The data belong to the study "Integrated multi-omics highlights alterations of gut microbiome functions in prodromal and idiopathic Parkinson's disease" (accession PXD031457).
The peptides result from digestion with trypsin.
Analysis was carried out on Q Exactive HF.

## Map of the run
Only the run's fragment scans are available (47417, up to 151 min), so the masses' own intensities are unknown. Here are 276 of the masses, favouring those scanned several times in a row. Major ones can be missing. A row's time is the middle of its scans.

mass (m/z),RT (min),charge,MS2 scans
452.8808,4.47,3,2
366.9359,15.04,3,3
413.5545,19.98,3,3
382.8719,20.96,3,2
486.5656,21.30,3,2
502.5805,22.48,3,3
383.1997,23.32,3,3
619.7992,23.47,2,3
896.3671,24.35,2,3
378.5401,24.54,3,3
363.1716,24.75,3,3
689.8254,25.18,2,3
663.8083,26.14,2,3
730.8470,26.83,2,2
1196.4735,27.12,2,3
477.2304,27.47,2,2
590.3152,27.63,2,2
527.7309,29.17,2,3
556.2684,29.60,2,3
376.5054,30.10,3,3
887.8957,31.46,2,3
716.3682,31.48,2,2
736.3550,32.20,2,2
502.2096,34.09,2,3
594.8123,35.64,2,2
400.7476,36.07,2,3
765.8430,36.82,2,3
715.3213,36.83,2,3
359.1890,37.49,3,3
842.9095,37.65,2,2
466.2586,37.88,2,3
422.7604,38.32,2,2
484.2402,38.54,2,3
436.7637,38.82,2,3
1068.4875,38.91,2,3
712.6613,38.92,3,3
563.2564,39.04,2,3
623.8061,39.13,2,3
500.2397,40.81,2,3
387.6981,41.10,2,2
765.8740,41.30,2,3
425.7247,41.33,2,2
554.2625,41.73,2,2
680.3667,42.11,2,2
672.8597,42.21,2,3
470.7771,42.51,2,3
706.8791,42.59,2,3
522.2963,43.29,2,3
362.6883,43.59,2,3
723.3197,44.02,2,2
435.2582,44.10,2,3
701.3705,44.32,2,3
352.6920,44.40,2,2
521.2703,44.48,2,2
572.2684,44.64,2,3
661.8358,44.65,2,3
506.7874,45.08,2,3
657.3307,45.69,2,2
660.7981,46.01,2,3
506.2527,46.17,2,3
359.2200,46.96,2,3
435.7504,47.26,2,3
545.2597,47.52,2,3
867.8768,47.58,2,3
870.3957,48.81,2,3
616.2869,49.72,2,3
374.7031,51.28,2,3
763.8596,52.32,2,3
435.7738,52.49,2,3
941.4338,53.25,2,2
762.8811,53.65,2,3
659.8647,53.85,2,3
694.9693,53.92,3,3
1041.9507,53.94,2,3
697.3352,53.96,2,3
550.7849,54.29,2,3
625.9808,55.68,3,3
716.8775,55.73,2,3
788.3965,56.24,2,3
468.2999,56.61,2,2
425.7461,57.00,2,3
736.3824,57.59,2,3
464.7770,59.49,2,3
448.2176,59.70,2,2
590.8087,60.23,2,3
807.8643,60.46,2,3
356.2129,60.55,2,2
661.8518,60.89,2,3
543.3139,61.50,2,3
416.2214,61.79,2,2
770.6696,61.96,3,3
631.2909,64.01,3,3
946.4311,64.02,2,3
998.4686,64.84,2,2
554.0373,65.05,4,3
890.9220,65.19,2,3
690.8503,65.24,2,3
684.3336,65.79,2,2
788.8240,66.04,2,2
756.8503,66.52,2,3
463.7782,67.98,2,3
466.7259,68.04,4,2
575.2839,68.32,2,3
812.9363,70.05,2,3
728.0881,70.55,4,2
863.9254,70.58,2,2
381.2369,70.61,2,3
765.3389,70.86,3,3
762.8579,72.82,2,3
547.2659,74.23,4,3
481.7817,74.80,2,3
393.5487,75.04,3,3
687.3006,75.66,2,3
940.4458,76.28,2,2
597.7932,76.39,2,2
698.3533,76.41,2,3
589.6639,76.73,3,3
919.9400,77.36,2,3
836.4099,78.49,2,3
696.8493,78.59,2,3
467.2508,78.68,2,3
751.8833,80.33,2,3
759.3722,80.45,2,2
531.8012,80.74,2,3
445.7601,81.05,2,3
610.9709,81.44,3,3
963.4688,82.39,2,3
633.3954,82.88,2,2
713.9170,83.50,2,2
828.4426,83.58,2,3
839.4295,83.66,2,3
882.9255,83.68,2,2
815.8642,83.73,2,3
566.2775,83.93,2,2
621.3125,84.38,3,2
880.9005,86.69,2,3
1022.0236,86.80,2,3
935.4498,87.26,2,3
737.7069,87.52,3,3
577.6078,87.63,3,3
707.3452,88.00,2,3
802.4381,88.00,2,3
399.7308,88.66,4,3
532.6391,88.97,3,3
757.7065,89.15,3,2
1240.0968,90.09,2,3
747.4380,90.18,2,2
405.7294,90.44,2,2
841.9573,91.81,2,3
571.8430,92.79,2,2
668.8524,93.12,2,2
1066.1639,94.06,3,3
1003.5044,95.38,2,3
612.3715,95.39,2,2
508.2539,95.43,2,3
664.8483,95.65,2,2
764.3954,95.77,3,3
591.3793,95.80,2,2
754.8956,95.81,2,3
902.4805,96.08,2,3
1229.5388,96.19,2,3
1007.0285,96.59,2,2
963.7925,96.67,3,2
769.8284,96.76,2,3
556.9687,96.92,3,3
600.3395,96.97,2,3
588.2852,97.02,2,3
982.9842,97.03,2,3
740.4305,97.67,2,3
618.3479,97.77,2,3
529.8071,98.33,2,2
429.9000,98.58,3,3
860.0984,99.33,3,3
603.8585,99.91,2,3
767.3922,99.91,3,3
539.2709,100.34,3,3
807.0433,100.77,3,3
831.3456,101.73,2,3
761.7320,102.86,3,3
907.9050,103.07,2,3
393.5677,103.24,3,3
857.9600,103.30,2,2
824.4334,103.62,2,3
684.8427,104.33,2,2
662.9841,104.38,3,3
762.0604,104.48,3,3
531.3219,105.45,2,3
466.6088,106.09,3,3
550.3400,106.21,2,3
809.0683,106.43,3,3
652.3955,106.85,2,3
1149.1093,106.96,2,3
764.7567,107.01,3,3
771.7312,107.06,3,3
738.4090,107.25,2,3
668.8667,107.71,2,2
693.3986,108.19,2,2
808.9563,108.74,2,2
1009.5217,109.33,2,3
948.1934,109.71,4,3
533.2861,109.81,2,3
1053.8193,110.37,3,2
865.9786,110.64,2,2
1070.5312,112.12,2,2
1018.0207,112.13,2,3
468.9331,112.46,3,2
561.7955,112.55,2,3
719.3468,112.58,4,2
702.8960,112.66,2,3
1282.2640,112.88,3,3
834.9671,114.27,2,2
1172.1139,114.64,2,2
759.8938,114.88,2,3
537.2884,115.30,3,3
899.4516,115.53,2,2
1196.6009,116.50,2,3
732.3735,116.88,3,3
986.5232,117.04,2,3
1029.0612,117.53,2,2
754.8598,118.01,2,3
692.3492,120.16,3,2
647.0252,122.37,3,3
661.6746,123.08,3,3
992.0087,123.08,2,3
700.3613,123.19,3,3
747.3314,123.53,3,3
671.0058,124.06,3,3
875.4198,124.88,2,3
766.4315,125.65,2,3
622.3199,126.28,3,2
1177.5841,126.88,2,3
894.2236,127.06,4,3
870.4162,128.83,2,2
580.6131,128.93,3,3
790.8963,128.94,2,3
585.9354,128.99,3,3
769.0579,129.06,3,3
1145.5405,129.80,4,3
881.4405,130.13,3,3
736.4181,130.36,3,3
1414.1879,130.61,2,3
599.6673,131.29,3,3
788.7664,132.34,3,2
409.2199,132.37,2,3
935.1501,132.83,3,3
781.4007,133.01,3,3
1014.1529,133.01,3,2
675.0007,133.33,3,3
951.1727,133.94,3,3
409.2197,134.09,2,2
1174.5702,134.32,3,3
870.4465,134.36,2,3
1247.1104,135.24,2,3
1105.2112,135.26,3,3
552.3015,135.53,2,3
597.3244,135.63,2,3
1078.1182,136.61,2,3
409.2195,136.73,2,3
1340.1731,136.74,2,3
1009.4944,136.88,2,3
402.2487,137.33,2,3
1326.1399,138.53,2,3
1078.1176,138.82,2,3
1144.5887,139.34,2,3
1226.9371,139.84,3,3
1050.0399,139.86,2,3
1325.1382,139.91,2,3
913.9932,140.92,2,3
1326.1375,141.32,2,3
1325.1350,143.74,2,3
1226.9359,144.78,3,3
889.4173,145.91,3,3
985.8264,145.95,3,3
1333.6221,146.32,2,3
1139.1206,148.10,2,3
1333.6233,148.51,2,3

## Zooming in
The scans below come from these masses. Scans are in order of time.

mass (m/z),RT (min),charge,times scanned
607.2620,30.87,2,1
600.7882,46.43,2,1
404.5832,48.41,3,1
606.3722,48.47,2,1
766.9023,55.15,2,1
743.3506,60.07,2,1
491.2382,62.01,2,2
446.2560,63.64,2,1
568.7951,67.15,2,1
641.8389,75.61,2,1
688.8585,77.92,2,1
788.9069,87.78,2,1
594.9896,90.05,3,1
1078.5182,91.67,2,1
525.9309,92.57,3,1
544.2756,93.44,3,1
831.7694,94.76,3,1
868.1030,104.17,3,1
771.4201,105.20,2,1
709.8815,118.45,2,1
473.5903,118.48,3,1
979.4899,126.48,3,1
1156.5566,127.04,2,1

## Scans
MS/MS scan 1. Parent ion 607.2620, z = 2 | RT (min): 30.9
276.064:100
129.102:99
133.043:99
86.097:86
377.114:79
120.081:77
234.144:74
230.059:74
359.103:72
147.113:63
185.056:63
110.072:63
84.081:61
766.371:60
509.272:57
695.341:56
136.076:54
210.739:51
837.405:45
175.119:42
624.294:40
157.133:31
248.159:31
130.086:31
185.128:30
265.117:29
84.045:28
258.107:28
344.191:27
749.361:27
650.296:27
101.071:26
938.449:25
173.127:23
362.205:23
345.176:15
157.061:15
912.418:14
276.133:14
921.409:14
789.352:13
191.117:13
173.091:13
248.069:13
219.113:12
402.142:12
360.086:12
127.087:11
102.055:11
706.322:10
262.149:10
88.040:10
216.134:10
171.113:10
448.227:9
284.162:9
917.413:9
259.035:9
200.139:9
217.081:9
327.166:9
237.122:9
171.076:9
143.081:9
Peptide matches: {"C[Carbamidomethyl]DTAAADFQSK": "99%"}
Assigned peaks: {"276.064": "b2", "129.102": "y1-H2O", "133.043": "a1", "377.114": "b3", "120.081": "imm(F)", "234.144": "y2", "359.103": "b3-H2O", "147.113": "y1", "84.081": "imm(K-NH3)", "766.371": "y7", "509.272": "y4", "695.341": "y6", "837.405": "y8", "624.294": "y5", "130.086": "y1-NH3", "84.045": "imm(Q-NH3)", "258.107": "internal AAD", "344.191": "y3-H2O", "749.361": "y7-NH3", "101.071": "imm(Q)", "938.449": "y9", "362.205": "y3", "345.176": "y3-NH3", "276.133": "internal FQ", "173.091": "internal TA", "248.069": "a2", "88.040": "imm(D)", "216.134": "y2-H2O", "217.081": "internal DT", "143.081": "internal AA"}

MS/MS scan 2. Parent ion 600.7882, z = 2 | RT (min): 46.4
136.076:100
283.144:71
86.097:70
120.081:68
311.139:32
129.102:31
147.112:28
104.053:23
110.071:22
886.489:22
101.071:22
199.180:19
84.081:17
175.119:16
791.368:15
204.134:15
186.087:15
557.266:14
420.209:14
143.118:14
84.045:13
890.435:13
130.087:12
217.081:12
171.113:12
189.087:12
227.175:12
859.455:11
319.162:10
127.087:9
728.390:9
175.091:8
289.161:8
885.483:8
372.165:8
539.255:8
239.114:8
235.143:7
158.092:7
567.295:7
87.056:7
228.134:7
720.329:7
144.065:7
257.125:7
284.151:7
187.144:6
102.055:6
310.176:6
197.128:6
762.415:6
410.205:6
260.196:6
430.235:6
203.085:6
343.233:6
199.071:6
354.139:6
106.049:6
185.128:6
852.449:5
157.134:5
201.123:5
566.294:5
Peptide matches: {"FYVAYHTN[Deamidated]GK": "98%"}
Assigned peaks: {"136.076": "imm(Y)", "283.144": "a2", "120.081": "imm(F)", "311.139": "b2", "129.102": "y1-H2O", "147.112": "y1", "110.071": "imm(H)", "84.081": "imm(K-NH3)", "791.368": "y7", "204.134": "y2", "557.266": "y5", "420.209": "y4", "143.118": "internal VA-CO", "890.435": "y8", "130.087": "y1-NH3", "217.081": "internal TN[Deamidated]", "171.113": "internal VA", "189.087": "internal TN[Deamidated]-CO", "319.162": "y3", "372.165": "internal AYH", "539.255": "y5-H2O", "239.114": "internal HT", "720.329": "y6", "410.205": "b3", "199.071": "internal TN[Deamidated]-H2O", "354.139": "internal HTN[Deamidated]"}

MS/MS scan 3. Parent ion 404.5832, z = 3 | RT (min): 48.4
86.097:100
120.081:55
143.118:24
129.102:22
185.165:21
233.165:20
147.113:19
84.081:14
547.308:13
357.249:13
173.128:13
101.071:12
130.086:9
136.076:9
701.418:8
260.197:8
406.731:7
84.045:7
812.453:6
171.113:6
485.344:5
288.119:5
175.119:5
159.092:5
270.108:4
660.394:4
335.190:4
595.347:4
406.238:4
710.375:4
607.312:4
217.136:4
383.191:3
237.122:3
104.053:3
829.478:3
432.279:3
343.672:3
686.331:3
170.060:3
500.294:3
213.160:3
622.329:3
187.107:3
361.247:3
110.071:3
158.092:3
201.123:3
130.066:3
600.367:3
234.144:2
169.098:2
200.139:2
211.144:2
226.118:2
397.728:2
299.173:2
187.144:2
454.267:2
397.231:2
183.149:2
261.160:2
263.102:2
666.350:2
Peptide matches: {"IVGLQTDKPLK": "99%"}
Assigned peaks: {"86.097": "imm(L/I)", "143.118": "internal GL-CO", "129.102": "y1-H2O", "185.165": "a2", "147.113": "y1", "84.081": "imm(K-NH3)", "357.249": "y3", "101.071": "imm(Q)", "130.086": "y1-NH3", "701.418": "y6", "260.197": "y2", "406.731": "y7-NH3 2+", "84.045": "imm(Q-NH3)", "812.453": "y7-NH3", "171.113": "internal GL", "485.344": "y4", "595.347": "b6-NH3", "406.238": "y7-H2O 2+", "710.375": "b7-NH3", "829.478": "y7", "500.294": "y9 2+", "213.160": "b2", "600.367": "y5", "211.144": "internal PL", "299.173": "internal GLQ", "454.267": "internal DKPL", "183.149": "internal PL-CO"}

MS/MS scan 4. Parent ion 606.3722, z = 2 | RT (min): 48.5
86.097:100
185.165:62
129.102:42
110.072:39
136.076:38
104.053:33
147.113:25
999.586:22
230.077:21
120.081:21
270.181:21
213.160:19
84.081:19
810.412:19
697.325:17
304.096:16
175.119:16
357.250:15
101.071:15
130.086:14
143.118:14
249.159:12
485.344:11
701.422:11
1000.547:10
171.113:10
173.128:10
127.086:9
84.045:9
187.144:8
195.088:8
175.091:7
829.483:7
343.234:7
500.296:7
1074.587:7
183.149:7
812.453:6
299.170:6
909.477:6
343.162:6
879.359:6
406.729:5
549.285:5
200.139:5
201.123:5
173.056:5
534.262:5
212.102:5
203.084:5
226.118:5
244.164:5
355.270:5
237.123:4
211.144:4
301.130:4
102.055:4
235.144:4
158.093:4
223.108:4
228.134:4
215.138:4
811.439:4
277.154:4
Same neutral mass as scan 3, at another charge and at about the same time. Recurring here: that scan's b2, y1, y3, y4, y6, y7 and y9 2+.
Peptide matches: {"IVGLQTDKPLK": "99%"}
Assigned peaks: {"86.097": "imm(L/I)", "185.165": "a2", "129.102": "y1-H2O", "147.113": "y1", "999.586": "y9", "270.181": "b3", "213.160": "b2", "84.081": "imm(K-NH3)", "357.250": "y3", "101.071": "imm(Q)", "130.086": "y1-NH3", "485.344": "y4", "701.422": "y6", "84.045": "imm(Q-NH3)", "829.483": "y7", "500.296": "y9 2+", "812.453": "y7-NH3", "299.170": "internal GLQ", "406.729": "y7-NH3 2+"}

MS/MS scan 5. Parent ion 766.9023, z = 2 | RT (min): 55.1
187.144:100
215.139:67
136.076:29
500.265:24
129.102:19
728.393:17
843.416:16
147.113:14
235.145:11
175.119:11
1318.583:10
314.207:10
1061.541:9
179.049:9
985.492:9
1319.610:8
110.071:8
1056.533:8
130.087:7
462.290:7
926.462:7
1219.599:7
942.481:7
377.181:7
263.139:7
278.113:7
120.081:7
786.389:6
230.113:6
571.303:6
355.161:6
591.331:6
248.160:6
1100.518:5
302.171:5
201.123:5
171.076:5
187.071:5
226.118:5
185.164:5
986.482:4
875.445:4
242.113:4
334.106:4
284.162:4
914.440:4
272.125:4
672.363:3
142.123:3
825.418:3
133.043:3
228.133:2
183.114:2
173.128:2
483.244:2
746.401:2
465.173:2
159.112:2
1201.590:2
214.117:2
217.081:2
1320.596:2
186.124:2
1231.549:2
Peptide matches: {"TIVYNVN[Deamidated]HETLTK": "99%"}
Assigned peaks: {"187.144": "a2", "215.139": "b2", "136.076": "imm(Y)", "129.102": "y1-H2O", "728.393": "y6", "843.416": "y7", "147.113": "y1", "235.145": "internal VY-CO", "314.207": "b3", "110.071": "imm(H)", "1056.533": "y9", "130.087": "y1-NH3", "462.290": "y4", "1219.599": "y10", "377.181": "internal VYN", "263.139": "internal VY", "278.113": "internal YN", "591.331": "y5", "248.160": "y2", "672.363": "b6-H2O", "825.418": "y7-H2O", "1201.590": "y10-H2O", "214.117": "internal NV", "186.124": "internal NV-CO"}

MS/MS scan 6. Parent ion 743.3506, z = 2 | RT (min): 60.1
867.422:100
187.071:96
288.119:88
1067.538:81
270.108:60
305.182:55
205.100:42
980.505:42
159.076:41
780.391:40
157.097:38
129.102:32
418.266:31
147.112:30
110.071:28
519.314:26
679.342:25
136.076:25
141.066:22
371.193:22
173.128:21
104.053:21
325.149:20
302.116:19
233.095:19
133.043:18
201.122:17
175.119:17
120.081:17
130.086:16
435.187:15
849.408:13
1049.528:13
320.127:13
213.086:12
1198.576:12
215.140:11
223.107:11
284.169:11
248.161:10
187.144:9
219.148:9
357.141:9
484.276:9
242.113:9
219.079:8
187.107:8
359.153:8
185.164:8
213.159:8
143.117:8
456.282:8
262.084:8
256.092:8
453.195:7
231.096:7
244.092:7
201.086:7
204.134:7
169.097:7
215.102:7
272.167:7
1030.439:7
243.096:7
Peptide matches: {"GETMSLSTC[Carbamidomethyl]TLGTK": "99%"}
Assigned peaks: {"867.422": "y8", "187.071": "b2", "288.119": "b3", "1067.538": "y10", "270.108": "b3-H2O", "305.182": "y3", "205.100": "internal TM-CO", "980.505": "y9", "159.076": "a2", "780.391": "y7", "129.102": "y1-H2O", "418.266": "y4", "147.112": "y1", "519.314": "y5", "679.342": "y6", "173.128": "internal SL-CO", "104.053": "imm(M)", "302.116": "internal TMS-H2O", "233.095": "internal TM", "133.043": "imm(C(cam))", "201.122": "internal SL", "130.086": "y1-NH3", "849.408": "y8-H2O", "1049.528": "y10-H2O", "320.127": "internal TMS", "213.086": "internal ET-H2O", "1198.576": "y11", "215.140": "internal TL", "248.161": "y2", "187.144": "internal TL-CO", "219.079": "internal MS", "262.084": "internal TC[Carbamidomethyl]", "231.096": "internal ET"}

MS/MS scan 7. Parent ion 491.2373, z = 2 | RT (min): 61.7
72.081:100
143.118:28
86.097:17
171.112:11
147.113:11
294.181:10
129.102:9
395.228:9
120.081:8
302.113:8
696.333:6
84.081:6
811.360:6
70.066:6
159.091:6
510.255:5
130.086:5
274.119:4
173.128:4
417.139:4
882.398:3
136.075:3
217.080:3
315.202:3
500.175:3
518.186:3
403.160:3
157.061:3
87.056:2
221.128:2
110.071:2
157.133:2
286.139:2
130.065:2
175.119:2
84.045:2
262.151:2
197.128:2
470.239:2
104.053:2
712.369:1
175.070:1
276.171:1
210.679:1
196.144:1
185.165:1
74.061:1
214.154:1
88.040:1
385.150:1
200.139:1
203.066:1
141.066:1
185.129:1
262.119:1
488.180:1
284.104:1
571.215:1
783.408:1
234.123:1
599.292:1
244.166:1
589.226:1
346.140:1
Peptide matches: {"VADWDTFK": "99%"}
Assigned peaks: {"72.081": "imm(V)", "143.118": "a2", "171.112": "b2", "147.113": "y1", "294.181": "y2", "129.102": "y1-H2O", "395.228": "y3", "120.081": "imm(F)", "302.113": "internal DW", "696.333": "y5", "84.081": "imm(K-NH3)", "811.360": "y6", "159.091": "imm(W)", "510.255": "y4", "130.086": "y1-NH3", "274.119": "internal DW-CO", "417.139": "internal DWD", "882.398": "y7", "217.080": "internal DT", "518.186": "internal DWDT", "403.160": "internal WDT", "286.139": "b3", "276.171": "y2-H2O", "74.061": "imm(T)", "88.040": "imm(D)", "385.150": "internal WDT-H2O", "488.180": "internal ADWD"}

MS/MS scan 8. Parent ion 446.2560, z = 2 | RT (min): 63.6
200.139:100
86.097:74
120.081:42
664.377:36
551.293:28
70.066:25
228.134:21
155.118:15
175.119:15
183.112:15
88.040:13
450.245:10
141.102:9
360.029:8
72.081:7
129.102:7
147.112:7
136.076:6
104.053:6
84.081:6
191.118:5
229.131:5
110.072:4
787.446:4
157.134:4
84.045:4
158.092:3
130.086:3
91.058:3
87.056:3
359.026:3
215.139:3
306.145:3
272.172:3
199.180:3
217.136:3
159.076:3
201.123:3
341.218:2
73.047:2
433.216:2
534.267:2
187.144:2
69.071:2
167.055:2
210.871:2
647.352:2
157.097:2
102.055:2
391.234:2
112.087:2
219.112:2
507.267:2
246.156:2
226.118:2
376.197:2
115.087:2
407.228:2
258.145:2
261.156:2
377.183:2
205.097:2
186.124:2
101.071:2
Peptide matches: {"NIITGFAR": "99%"}
Assigned peaks: {"200.139": "a2", "86.097": "imm(L/I)", "120.081": "imm(F)", "664.377": "y6", "551.293": "y5", "228.134": "b2", "175.119": "y1", "450.245": "y4", "191.118": "internal FA-CO", "229.131": "y2-NH3", "158.092": "y1-NH3", "87.056": "a1", "215.139": "internal IT", "306.145": "internal TGF", "159.076": "internal TG", "341.218": "b3", "433.216": "y4-NH3", "534.267": "y5-NH3", "187.144": "internal IT-CO", "647.352": "y6-NH3", "112.087": "imm(R-NH3)", "219.112": "internal FA", "246.156": "y2", "376.197": "y3-NH3", "377.183": "internal TGFA", "205.097": "internal GF"}

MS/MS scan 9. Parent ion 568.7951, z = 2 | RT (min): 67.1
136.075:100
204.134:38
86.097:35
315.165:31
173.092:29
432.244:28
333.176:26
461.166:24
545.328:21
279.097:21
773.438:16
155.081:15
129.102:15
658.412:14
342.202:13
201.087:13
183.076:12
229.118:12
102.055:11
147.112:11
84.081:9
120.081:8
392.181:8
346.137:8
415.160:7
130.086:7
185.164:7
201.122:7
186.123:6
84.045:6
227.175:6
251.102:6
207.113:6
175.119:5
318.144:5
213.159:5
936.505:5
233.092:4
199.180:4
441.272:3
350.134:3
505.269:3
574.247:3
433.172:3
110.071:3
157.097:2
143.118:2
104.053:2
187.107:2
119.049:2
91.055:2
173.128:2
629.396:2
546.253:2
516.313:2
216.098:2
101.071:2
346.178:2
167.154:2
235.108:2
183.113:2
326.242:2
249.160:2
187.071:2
Peptide matches: {"EAYDLLVEGK": "99%"}
Assigned peaks: {"136.075": "imm(Y)", "204.134": "y2", "86.097": "imm(L/I)", "315.165": "y3-H2O", "173.092": "a2", "432.244": "y4", "333.176": "y3", "461.166": "b4-H2O", "545.328": "y5", "279.097": "internal YD", "773.438": "y7", "129.102": "y1-H2O", "658.412": "y6", "342.202": "internal DLL", "201.087": "b2", "183.076": "b2-H2O", "229.118": "internal DL", "102.055": "a1", "147.112": "y1", "84.081": "imm(K-NH3)", "392.181": "internal YDL", "346.137": "b3-H2O", "130.086": "y1-NH3", "185.164": "internal LV-CO", "201.122": "internal DL-CO", "186.123": "y2-H2O", "84.045": "imm(E-H2O)", "227.175": "internal LL", "251.102": "internal YD-CO", "207.113": "internal AY-CO", "213.159": "internal LV", "936.505": "y8", "199.180": "internal LL-CO", "441.272": "internal DLLV", "350.134": "internal AYD", "574.247": "b5-H2O", "187.107": "y2-NH3", "235.108": "internal AY", "326.242": "internal LLV", "187.071": "internal EG"}

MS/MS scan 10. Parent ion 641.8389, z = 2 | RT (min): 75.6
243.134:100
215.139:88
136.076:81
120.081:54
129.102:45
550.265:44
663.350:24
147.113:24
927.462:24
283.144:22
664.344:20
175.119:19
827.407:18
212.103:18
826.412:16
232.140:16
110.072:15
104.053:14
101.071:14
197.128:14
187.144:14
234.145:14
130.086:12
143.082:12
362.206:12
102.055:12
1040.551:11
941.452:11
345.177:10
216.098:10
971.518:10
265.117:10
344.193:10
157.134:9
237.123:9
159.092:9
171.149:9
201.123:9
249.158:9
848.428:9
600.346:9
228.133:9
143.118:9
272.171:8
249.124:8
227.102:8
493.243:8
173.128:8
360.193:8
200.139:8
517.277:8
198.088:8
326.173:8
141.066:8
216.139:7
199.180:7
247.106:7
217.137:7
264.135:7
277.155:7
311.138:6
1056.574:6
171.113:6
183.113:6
Peptide matches: {"LEITYIGMQSK": "99%"}
Assigned peaks: {"243.134": "b2", "215.139": "a2", "136.076": "imm(Y)", "129.102": "y1-H2O", "550.265": "y5", "663.350": "y6", "147.113": "y1", "927.462": "y8", "826.412": "y7", "104.053": "imm(M)", "101.071": "imm(Q)", "234.145": "y2", "130.086": "y1-NH3", "362.206": "y3", "102.055": "imm(E)", "1040.551": "y9", "345.177": "y3-NH3", "216.098": "internal QS", "265.117": "internal TY", "344.193": "y3-H2O", "237.123": "internal TY-CO", "249.158": "internal YI-CO", "143.118": "internal IG-CO", "493.243": "y4", "198.088": "internal QS-H2O", "247.106": "internal TY-H2O", "277.155": "internal YI", "171.113": "internal IG"}

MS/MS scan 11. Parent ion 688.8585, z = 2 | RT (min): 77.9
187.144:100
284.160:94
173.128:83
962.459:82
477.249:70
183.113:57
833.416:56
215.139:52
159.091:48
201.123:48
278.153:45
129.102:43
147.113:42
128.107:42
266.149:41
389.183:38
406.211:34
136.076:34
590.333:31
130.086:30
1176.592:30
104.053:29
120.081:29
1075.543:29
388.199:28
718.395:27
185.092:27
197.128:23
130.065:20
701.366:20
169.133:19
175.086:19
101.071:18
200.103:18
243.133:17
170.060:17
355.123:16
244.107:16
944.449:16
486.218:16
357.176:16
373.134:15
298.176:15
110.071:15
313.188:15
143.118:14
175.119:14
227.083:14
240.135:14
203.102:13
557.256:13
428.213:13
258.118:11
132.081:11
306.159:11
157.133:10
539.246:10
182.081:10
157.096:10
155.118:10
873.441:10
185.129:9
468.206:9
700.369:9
Peptide matches: {"VTTLEDQLAQMK": "99%"}
Assigned peaks: {"187.144": "internal TL-CO", "284.160": "b3-H2O", "173.128": "a2", "962.459": "y8", "477.249": "y4", "183.113": "b2-H2O", "833.416": "y7", "215.139": "internal TL", "201.123": "b2", "278.153": "y2", "129.102": "y1-H2O", "147.113": "y1", "389.183": "y3-NH3", "406.211": "y3", "590.333": "y5", "130.086": "y1-NH3", "1176.592": "y10", "104.053": "imm(M)", "1075.543": "y9", "388.199": "y3-H2O", "718.395": "y6", "185.092": "internal TT-H2O", "197.128": "internal TL-H2O", "701.366": "y6-NH3", "101.071": "imm(Q)", "200.103": "internal AQ", "243.133": "internal LE", "355.123": "internal EDQ-H2O", "944.449": "y8-H2O", "486.218": "internal LEDQ", "357.176": "internal DQL", "373.134": "internal EDQ", "313.188": "internal QLA", "203.102": "internal TT", "428.213": "internal DQLA", "157.133": "internal LA-CO", "185.129": "internal LA"}

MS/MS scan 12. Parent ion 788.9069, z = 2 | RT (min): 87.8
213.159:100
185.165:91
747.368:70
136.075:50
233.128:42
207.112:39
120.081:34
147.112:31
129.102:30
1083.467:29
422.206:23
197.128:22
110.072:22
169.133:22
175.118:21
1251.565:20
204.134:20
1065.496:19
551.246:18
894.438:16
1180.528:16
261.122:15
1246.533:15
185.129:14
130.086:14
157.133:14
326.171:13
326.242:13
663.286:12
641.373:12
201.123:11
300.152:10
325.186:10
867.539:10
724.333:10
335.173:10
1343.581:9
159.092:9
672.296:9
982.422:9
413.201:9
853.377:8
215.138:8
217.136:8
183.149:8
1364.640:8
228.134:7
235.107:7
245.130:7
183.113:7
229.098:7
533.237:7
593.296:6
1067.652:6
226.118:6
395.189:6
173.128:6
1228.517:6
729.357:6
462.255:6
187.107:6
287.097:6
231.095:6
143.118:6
Peptide matches: {"LVIADGNFPVESMGK": "99%"}
Assigned peaks: {"213.159": "b2", "185.165": "a2", "747.368": "y7", "120.081": "imm(F)", "147.112": "y1", "129.102": "y1-H2O", "422.206": "y4", "197.128": "internal PV", "169.133": "internal PV-CO", "1251.565": "y12", "204.134": "y2", "1065.496": "y10", "551.246": "y5", "894.438": "y8", "1180.528": "y11", "185.129": "internal IA", "130.086": "y1-NH3", "157.133": "internal IA-CO", "326.171": "internal PVE", "326.242": "b3", "300.152": "internal IAD", "335.173": "y3", "413.201": "internal PVES", "1364.640": "y13", "245.130": "internal FP", "533.237": "y5-H2O", "729.357": "y7-H2O", "187.107": "y2-NH3", "287.097": "internal DGN"}

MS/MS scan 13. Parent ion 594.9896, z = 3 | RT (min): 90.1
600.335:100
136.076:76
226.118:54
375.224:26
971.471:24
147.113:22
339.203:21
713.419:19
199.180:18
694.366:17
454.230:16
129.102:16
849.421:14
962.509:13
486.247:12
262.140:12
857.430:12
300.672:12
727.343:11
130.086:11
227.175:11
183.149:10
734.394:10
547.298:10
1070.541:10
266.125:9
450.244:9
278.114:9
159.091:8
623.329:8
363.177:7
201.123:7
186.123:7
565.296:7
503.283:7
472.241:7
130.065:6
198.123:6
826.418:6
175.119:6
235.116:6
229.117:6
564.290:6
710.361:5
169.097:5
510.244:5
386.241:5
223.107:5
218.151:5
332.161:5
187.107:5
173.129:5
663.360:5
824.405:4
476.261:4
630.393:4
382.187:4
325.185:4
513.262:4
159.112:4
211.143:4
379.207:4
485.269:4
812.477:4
Peptide matches: {"FPHQLAYNVIPQIDK": "99%"}
Assigned peaks: {"600.335": "y5", "136.076": "imm(Y)", "226.118": "internal PQ", "375.224": "y3", "971.471": "b8", "147.113": "y1", "339.203": "internal IPQ", "713.419": "y6", "694.366": "b6", "454.230": "internal PQID", "129.102": "y1-H2O", "262.140": "y2", "857.430": "b7", "300.672": "y5 2+", "130.086": "y1-NH3", "183.149": "internal IP-CO", "547.298": "internal PHQLA", "1070.541": "b9", "266.125": "internal HQ", "450.244": "internal HQLA", "278.114": "internal YN", "623.329": "b5", "363.177": "internal PHQ", "201.123": "internal ID-CO", "503.283": "y4", "198.123": "internal PQ-CO", "229.117": "internal ID", "710.361": "internal PHQLAY", "510.244": "b4", "476.261": "internal PHQL", "382.187": "b3", "211.143": "internal IP", "379.207": "internal HQL", "485.269": "y4-H2O"}

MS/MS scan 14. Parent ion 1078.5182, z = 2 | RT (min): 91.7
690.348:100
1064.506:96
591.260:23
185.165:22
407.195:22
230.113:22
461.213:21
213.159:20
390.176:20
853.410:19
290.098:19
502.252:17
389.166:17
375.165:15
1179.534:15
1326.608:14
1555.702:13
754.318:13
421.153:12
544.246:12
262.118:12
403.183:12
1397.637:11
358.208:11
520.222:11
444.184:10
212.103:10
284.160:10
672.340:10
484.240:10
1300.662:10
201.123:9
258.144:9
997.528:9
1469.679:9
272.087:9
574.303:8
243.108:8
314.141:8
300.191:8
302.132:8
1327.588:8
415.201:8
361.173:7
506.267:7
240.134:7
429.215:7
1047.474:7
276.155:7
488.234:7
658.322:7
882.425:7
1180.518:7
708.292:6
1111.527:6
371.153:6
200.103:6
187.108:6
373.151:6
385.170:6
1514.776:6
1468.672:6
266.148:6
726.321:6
Peptide matches: {"VLSSDVSAAFDPNYPSVMEK": "99%"}
Assigned peaks: {"690.348": "y6", "1064.506": "y9", "185.165": "a2", "407.195": "y3", "230.113": "internal SAA", "213.159": "b2", "853.410": "y7", "290.098": "internal SSD", "502.252": "b5", "389.166": "internal SSDV", "375.165": "internal PNY", "1179.534": "y10", "1326.608": "y11", "1555.702": "y14", "544.246": "internal PSVME", "403.183": "internal LSSD", "1397.637": "y12", "212.103": "internal PN", "284.160": "internal PSV", "672.340": "y6-H2O", "484.240": "b5-H2O", "201.123": "internal LS", "258.144": "y2-H2O", "1469.679": "y13 isotope", "272.087": "internal SSD-H2O", "300.191": "b3", "302.132": "internal SDV", "415.201": "internal PSVM", "506.267": "y4", "1047.474": "y9-NH3", "276.155": "y2", "658.322": "internal PNYPSV", "187.108": "internal VS", "1468.672": "y13", "266.148": "internal PSV-H2O", "726.321": "y13-NH3 2+"}

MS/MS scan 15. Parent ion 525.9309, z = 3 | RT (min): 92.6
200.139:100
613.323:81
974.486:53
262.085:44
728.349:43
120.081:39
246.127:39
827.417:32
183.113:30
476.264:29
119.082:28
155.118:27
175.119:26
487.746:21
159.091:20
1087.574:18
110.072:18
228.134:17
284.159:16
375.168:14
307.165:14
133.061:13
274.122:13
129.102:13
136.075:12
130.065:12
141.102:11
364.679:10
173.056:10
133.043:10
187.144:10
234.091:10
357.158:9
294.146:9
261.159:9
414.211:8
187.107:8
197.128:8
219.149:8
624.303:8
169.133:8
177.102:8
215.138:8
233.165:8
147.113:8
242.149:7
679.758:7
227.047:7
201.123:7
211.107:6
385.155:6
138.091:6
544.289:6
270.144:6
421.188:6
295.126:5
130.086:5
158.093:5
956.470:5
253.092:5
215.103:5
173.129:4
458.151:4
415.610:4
Peptide matches: {"NLTC[Carbamidomethyl]IFVDHGMLR": "99%"}
Assigned peaks: {"200.139": "a2", "613.323": "y5", "974.486": "y8", "262.085": "internal TC[Carbamidomethyl]", "728.349": "y6", "120.081": "imm(F)", "246.127": "internal C[Carbamidomethyl]I-CO", "827.417": "y7", "476.264": "y4", "175.119": "y1", "487.746": "y8 2+", "1087.574": "y9", "110.072": "imm(H)", "228.134": "b2", "375.168": "internal LTC[Carbamidomethyl]", "307.165": "y5 2+", "274.122": "internal C[Carbamidomethyl]I", "364.679": "y6 2+", "133.043": "imm(C(cam))", "187.144": "internal LT-CO", "234.091": "internal TC[Carbamidomethyl]-CO", "357.158": "internal LTC[Carbamidomethyl]-H2O", "261.159": "internal IF", "414.211": "y7 2+", "187.107": "internal VD-CO", "197.128": "internal LT-H2O", "624.303": "y10 2+", "215.138": "internal LT", "233.165": "internal IF-CO", "211.107": "b2-NH3", "544.289": "y9 2+", "421.188": "internal C[Carbamidomethyl]IF", "158.093": "y1-NH3", "956.470": "y8-H2O", "253.092": "internal DH", "215.103": "internal VD"}

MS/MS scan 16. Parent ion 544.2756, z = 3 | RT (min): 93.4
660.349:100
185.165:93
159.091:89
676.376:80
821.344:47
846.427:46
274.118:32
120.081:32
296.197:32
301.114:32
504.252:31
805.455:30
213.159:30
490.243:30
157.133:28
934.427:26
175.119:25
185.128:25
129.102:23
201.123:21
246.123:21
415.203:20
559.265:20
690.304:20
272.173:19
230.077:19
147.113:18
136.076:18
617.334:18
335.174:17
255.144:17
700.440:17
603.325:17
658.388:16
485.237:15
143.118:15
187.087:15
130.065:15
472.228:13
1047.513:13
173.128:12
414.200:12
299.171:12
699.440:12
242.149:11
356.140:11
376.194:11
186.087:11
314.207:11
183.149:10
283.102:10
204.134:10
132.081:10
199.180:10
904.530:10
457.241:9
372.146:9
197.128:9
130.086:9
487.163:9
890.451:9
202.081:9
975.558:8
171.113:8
Peptide matches: {"VLADGGALIMMSHMGK": "99%"}
Assigned peaks: {"185.165": "a2", "821.344": "y7", "301.114": "internal ADGG", "213.159": "b2", "934.427": "y8", "129.102": "y1-H2O", "559.265": "y5", "690.304": "y6", "230.077": "internal DGG", "147.113": "y1", "335.174": "y3", "472.228": "y4", "1047.513": "y9", "299.171": "internal GGAL", "242.149": "internal GAL", "356.140": "internal MSH", "186.087": "internal GGA", "204.134": "y2", "130.086": "y1-NH3"}

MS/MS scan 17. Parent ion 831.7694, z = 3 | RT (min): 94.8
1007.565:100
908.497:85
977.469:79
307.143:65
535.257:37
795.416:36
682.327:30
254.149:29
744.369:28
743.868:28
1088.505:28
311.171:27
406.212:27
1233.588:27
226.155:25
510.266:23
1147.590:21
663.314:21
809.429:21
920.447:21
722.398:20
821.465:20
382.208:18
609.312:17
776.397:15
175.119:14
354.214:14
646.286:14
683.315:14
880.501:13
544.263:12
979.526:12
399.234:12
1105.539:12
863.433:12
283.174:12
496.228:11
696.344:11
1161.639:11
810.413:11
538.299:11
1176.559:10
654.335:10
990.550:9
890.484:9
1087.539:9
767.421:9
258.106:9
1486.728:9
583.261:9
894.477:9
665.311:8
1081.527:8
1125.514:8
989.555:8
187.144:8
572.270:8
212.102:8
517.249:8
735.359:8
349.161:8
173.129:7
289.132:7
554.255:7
Peptide matches: {"VAP[Oxidation]NHFLLVPGVGAQGGSLQEVC[Carbamidomethyl]K": "40%", "VAPNH[Oxidation]FLLVPGVGAQGGSLQEVC[Carbamidomethyl]K": "35%"}
The peaks do not settle the modification site.
Assigned peaks under the best match: {"1007.565": "b9", "908.497": "b8", "977.469": "y9", "307.143": "y2", "535.257": "b5", "795.416": "b7", "682.327": "b6", "254.149": "internal VPG", "744.369": "y15 2+ isotope", "743.868": "y15 2+", "1088.505": "y10-NH3", "311.171": "internal PGVG", "406.212": "y3", "1233.588": "y12", "510.266": "internal PGVGAQ", "663.314": "y5", "920.447": "y8", "382.208": "internal PGVGA", "776.397": "y6", "646.286": "y5-NH3", "880.501": "a8", "544.263": "y10-H2O 2+", "1105.539": "y10", "863.433": "y7", "1161.639": "b11", "1176.559": "y11", "654.335": "a6", "990.550": "b9-NH3", "890.484": "b8-H2O", "767.421": "a7", "258.106": "internal QE", "1486.728": "y15", "665.311": "b6-NH3", "989.555": "b9-H2O", "517.249": "b5-H2O", "735.359": "y15-NH3 2+", "289.132": "y2-H2O"}

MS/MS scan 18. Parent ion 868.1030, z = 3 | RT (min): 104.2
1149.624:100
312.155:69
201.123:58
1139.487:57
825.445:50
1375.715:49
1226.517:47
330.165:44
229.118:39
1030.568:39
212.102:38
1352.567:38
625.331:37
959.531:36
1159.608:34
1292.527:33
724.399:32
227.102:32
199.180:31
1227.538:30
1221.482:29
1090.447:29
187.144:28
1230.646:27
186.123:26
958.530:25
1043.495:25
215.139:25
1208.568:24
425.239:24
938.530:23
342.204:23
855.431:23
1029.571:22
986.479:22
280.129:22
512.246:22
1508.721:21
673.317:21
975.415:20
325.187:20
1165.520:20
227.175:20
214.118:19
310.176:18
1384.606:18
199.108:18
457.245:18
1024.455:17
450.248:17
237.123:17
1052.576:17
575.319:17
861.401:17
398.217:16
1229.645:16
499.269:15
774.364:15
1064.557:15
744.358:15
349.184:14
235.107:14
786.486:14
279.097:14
Peptide matches: {"FLHTLENMGPSPEPNLTVLYSSR": "99%"}
Assigned peaks: {"1149.624": "y10", "825.445": "y7", "1375.715": "y12", "625.331": "y5", "724.399": "y6", "1043.495": "b9", "938.530": "y8", "855.431": "b7", "986.479": "b8", "512.246": "y4", "325.187": "internal PNL", "1052.576": "y9", "575.319": "y10 2+", "398.217": "b3", "499.269": "b4", "349.184": "y3"}
Probable second peptide in the scan: DITLAMDC[Carbamidomethyl]AASEFYK/2 at m/z 867.89, with b2 229.118, y2 310.176, b3 330.165, y3 457.245, y5 673.317, y6 744.358, y9 1090.447, y10 1221.482, y11 1292.527

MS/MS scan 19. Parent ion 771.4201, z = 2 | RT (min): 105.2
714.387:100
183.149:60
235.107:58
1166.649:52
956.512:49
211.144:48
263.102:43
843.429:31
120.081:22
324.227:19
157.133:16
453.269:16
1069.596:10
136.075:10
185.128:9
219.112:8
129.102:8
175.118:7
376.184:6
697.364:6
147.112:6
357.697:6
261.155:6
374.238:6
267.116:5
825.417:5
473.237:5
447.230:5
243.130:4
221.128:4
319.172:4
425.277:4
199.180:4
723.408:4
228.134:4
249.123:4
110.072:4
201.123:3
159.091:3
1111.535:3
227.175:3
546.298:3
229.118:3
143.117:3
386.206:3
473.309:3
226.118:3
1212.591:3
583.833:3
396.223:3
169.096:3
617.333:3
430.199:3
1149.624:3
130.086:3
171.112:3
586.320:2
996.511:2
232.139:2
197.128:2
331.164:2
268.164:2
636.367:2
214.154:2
Peptide matches: {"DFLPILEPAVQSGR": "99%"}
Assigned peaks: {"714.387": "y7", "183.149": "internal LP-CO", "235.107": "a2", "1166.649": "y11", "956.512": "y9", "211.144": "internal LP", "263.102": "b2", "843.429": "y8", "120.081": "imm(F)", "324.227": "internal LPI", "453.269": "internal PILE", "1069.596": "y10", "175.118": "y1", "376.184": "b3", "697.364": "y7-NH3", "357.697": "y7 2+", "825.417": "y8-H2O", "473.237": "b4", "447.230": "y4", "319.172": "y3", "199.180": "internal IL-CO", "228.134": "internal VQ", "227.175": "internal IL", "546.298": "y5", "143.117": "internal AV-CO", "583.833": "y11 2+", "396.223": "internal PAVQ", "169.096": "internal PA", "617.333": "y6", "430.199": "y4-NH3", "1149.624": "y11-NH3", "171.112": "internal AV", "586.320": "b5", "232.139": "y2", "268.164": "internal PAV"}

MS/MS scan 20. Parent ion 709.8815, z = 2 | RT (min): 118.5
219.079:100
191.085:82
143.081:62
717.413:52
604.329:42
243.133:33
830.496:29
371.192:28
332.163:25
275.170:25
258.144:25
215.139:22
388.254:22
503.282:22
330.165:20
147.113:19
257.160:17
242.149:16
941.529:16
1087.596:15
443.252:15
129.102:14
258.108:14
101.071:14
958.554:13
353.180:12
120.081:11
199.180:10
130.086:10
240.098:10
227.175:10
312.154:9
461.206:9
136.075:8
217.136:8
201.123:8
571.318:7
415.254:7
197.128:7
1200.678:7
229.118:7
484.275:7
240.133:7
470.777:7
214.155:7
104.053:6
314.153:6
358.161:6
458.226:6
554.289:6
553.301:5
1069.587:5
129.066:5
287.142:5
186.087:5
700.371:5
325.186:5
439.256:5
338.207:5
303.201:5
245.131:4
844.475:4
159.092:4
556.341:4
Peptide matches: {"SMLEQILTDIQK": "99%"}
Assigned peaks: {"219.079": "b2", "191.085": "a2", "717.413": "y6", "604.329": "y5", "243.133": "internal LE", "830.496": "y7", "371.192": "internal LEQ", "332.163": "b3", "275.170": "y2", "258.144": "y2-NH3", "215.139": "internal LT", "388.254": "y3", "503.282": "y4", "330.165": "internal LTD", "147.113": "y1", "257.160": "y2-H2O", "242.149": "internal QI", "941.529": "y8-NH3", "1087.596": "y9", "443.252": "internal ILTD", "129.102": "y1-H2O", "258.108": "internal EQ", "101.071": "imm(Q)", "958.554": "y8", "353.180": "internal LEQ-H2O", "199.180": "internal IL-CO", "130.086": "y1-NH3", "240.098": "internal EQ-H2O", "227.175": "internal IL", "312.154": "internal LTD-H2O", "461.206": "b4", "217.136": "internal ML-CO", "201.123": "internal DI-CO", "197.128": "internal LT-H2O", "1200.678": "y10", "229.118": "internal DI", "484.275": "internal LEQI", "470.777": "y8-H2O 2+", "214.155": "internal QI-CO", "104.053": "imm(M)", "314.153": "b3-H2O", "458.226": "internal TDIQ", "1069.587": "y9-H2O", "245.131": "internal ML"}

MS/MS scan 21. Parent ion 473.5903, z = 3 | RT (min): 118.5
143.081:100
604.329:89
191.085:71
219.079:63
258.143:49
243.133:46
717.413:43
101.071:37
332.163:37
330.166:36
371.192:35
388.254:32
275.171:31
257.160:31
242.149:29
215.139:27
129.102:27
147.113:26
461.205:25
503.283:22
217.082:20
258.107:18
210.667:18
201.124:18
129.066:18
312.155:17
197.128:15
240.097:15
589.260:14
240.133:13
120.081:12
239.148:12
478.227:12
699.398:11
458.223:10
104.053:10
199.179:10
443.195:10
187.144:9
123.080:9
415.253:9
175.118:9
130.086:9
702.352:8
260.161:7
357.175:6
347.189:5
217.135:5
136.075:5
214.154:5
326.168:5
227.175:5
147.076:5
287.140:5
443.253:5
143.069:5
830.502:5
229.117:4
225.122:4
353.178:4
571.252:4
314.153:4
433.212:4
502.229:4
The same neutral mass as scan 20, in a different charge state and at about the same time. Shared peaks include that scan's b4, y1, y2, y3, y4, y5, y6 and y7.
Peptide matches: {"SMLEQILTDIQK": "99%"}
Assigned peaks: {"604.329": "y5", "191.085": "a2", "219.079": "b2", "258.143": "y2-NH3", "243.133": "internal LE", "717.413": "y6", "101.071": "imm(Q)", "332.163": "b3", "330.166": "internal LTD", "371.192": "internal LEQ", "388.254": "y3", "275.171": "y2", "257.160": "y2-H2O", "242.149": "internal QI", "215.139": "internal LT", "129.102": "y1-H2O", "147.113": "y1", "461.205": "b4", "503.283": "y4", "217.082": "internal TD", "258.107": "internal EQ", "201.124": "internal DI-CO", "312.155": "internal LTD-H2O", "197.128": "internal LT-H2O", "240.097": "internal EQ-H2O", "589.260": "b5", "699.398": "y6-H2O", "458.223": "internal TDIQ", "104.053": "imm(M)", "199.179": "internal IL-CO", "443.195": "b4-H2O", "187.144": "internal LT-CO", "130.086": "y1-NH3", "702.352": "b6", "357.175": "internal DIQ", "214.154": "internal QI-CO", "227.175": "internal IL", "830.502": "y7", "229.117": "internal DI", "225.122": "internal LE-H2O", "571.252": "b5-H2O", "314.153": "b3-H2O", "433.212": "a4", "502.229": "internal MLEQ"}

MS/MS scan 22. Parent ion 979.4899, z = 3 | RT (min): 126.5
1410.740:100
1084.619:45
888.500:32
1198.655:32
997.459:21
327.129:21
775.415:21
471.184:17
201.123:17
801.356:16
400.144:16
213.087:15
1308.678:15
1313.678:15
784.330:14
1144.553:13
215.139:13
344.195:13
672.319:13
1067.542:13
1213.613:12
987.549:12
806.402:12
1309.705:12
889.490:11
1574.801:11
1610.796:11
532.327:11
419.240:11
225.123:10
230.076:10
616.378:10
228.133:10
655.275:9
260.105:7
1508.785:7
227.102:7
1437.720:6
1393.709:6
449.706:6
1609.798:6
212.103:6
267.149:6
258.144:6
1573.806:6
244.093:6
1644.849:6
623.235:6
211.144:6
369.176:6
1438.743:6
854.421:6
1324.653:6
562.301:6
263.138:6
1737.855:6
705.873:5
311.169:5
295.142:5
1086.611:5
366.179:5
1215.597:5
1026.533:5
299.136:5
Peptide matches: {"VC[Carbamidomethyl]NANIEPVFFAYPDNPVLNEILMR via the M+1 peak": "99%"}
Assigned peaks: {"1410.740": "y12", "1084.619": "y9", "888.500": "y7", "1198.655": "y10", "997.459": "b9", "327.129": "internal PDN", "775.415": "y6", "801.356": "b7", "213.087": "internal PD", "1313.678": "y11", "784.330": "b7-NH3", "1144.553": "b10", "344.195": "internal PVF", "672.319": "b6", "987.549": "y8", "1574.801": "y13 isotope", "532.327": "y4", "419.240": "y3", "230.076": "internal DN", "228.133": "internal NI", "655.275": "b6-NH3", "260.105": "b2", "227.102": "internal EP", "1393.709": "y12-NH3", "212.103": "internal NP", "267.149": "internal FF-CO", "1573.806": "y13", "244.093": "internal NE", "1644.849": "y14", "562.301": "internal PVFFA", "705.873": "y12 2+", "311.169": "internal NPV", "295.142": "internal FF", "366.179": "internal FFA"}

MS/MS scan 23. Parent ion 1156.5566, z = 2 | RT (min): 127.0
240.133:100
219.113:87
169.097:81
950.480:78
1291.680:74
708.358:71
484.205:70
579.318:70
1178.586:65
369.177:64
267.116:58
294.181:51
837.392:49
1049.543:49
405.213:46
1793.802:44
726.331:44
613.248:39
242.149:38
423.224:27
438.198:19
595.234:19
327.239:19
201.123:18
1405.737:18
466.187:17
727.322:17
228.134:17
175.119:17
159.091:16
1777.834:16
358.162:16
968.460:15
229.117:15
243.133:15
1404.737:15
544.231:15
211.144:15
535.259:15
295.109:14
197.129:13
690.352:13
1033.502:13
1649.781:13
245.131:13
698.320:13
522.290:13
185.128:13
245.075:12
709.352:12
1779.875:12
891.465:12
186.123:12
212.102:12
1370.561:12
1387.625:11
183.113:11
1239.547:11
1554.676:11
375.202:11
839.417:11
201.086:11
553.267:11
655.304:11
Peptide matches: {"YMPAAEDELLEVLEEGVEFK via the M+1 peak": "99%"}
Assigned peaks: {"240.133": "internal PAA", "950.480": "y8", "1291.680": "y11", "708.358": "y6", "484.205": "internal PAAED", "579.318": "y5", "1178.586": "y10", "369.177": "internal PAAE", "267.116": "a2", "294.181": "y2", "837.392": "y7", "1049.543": "y9", "405.213": "y3-H2O", "613.248": "internal PAAEDE", "423.224": "y3", "1405.737": "y12 isotope", "358.162": "internal DEL", "1404.737": "y12", "295.109": "b2", "690.352": "y6-H2O", "522.290": "y4"}

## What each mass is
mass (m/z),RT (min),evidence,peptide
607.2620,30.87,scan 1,C[Carbamidomethyl]DTAAADFQSK
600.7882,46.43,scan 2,FYVAYHTN[Deamidated]GK
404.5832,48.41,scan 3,IVGLQTDKPLK
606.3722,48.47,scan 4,IVGLQTDKPLK
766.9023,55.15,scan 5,TIVYNVN[Deamidated]HETLTK
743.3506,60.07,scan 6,GETMSLSTC[Carbamidomethyl]TLGTK
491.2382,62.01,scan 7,VADWDTFK
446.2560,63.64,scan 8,NIITGFAR
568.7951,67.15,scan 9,EAYDLLVEGK
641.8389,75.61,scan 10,LEITYIGMQSK
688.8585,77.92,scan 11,VTTLEDQLAQMK
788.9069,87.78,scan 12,LVIADGNFPVESMGK
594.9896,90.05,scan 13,FPHQLAYNVIPQIDK
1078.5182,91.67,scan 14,VLSSDVSAAFDPNYPSVMEK
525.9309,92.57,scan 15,NLTC[Carbamidomethyl]IFVDHGMLR
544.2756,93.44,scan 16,VLADGGALIMMSHMGK
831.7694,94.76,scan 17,VAP[Oxidation]NHFLLVPGVGAQGGSLQEVC[Carbamidomethyl]K (only a guess)
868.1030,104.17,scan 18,FLHTLENMGPSPEPNLTVLYSSR
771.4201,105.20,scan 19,DFLPILEPAVQSGR
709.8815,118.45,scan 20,SMLEQILTDIQK
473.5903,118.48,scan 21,SMLEQILTDIQK
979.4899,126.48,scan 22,VC[Carbamidomethyl]NANIEPVFFAYPDNPVLNEILMR via the M+1 peak
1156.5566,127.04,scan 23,YMPAAEDELLEVLEEGVEFK via the M+1 peak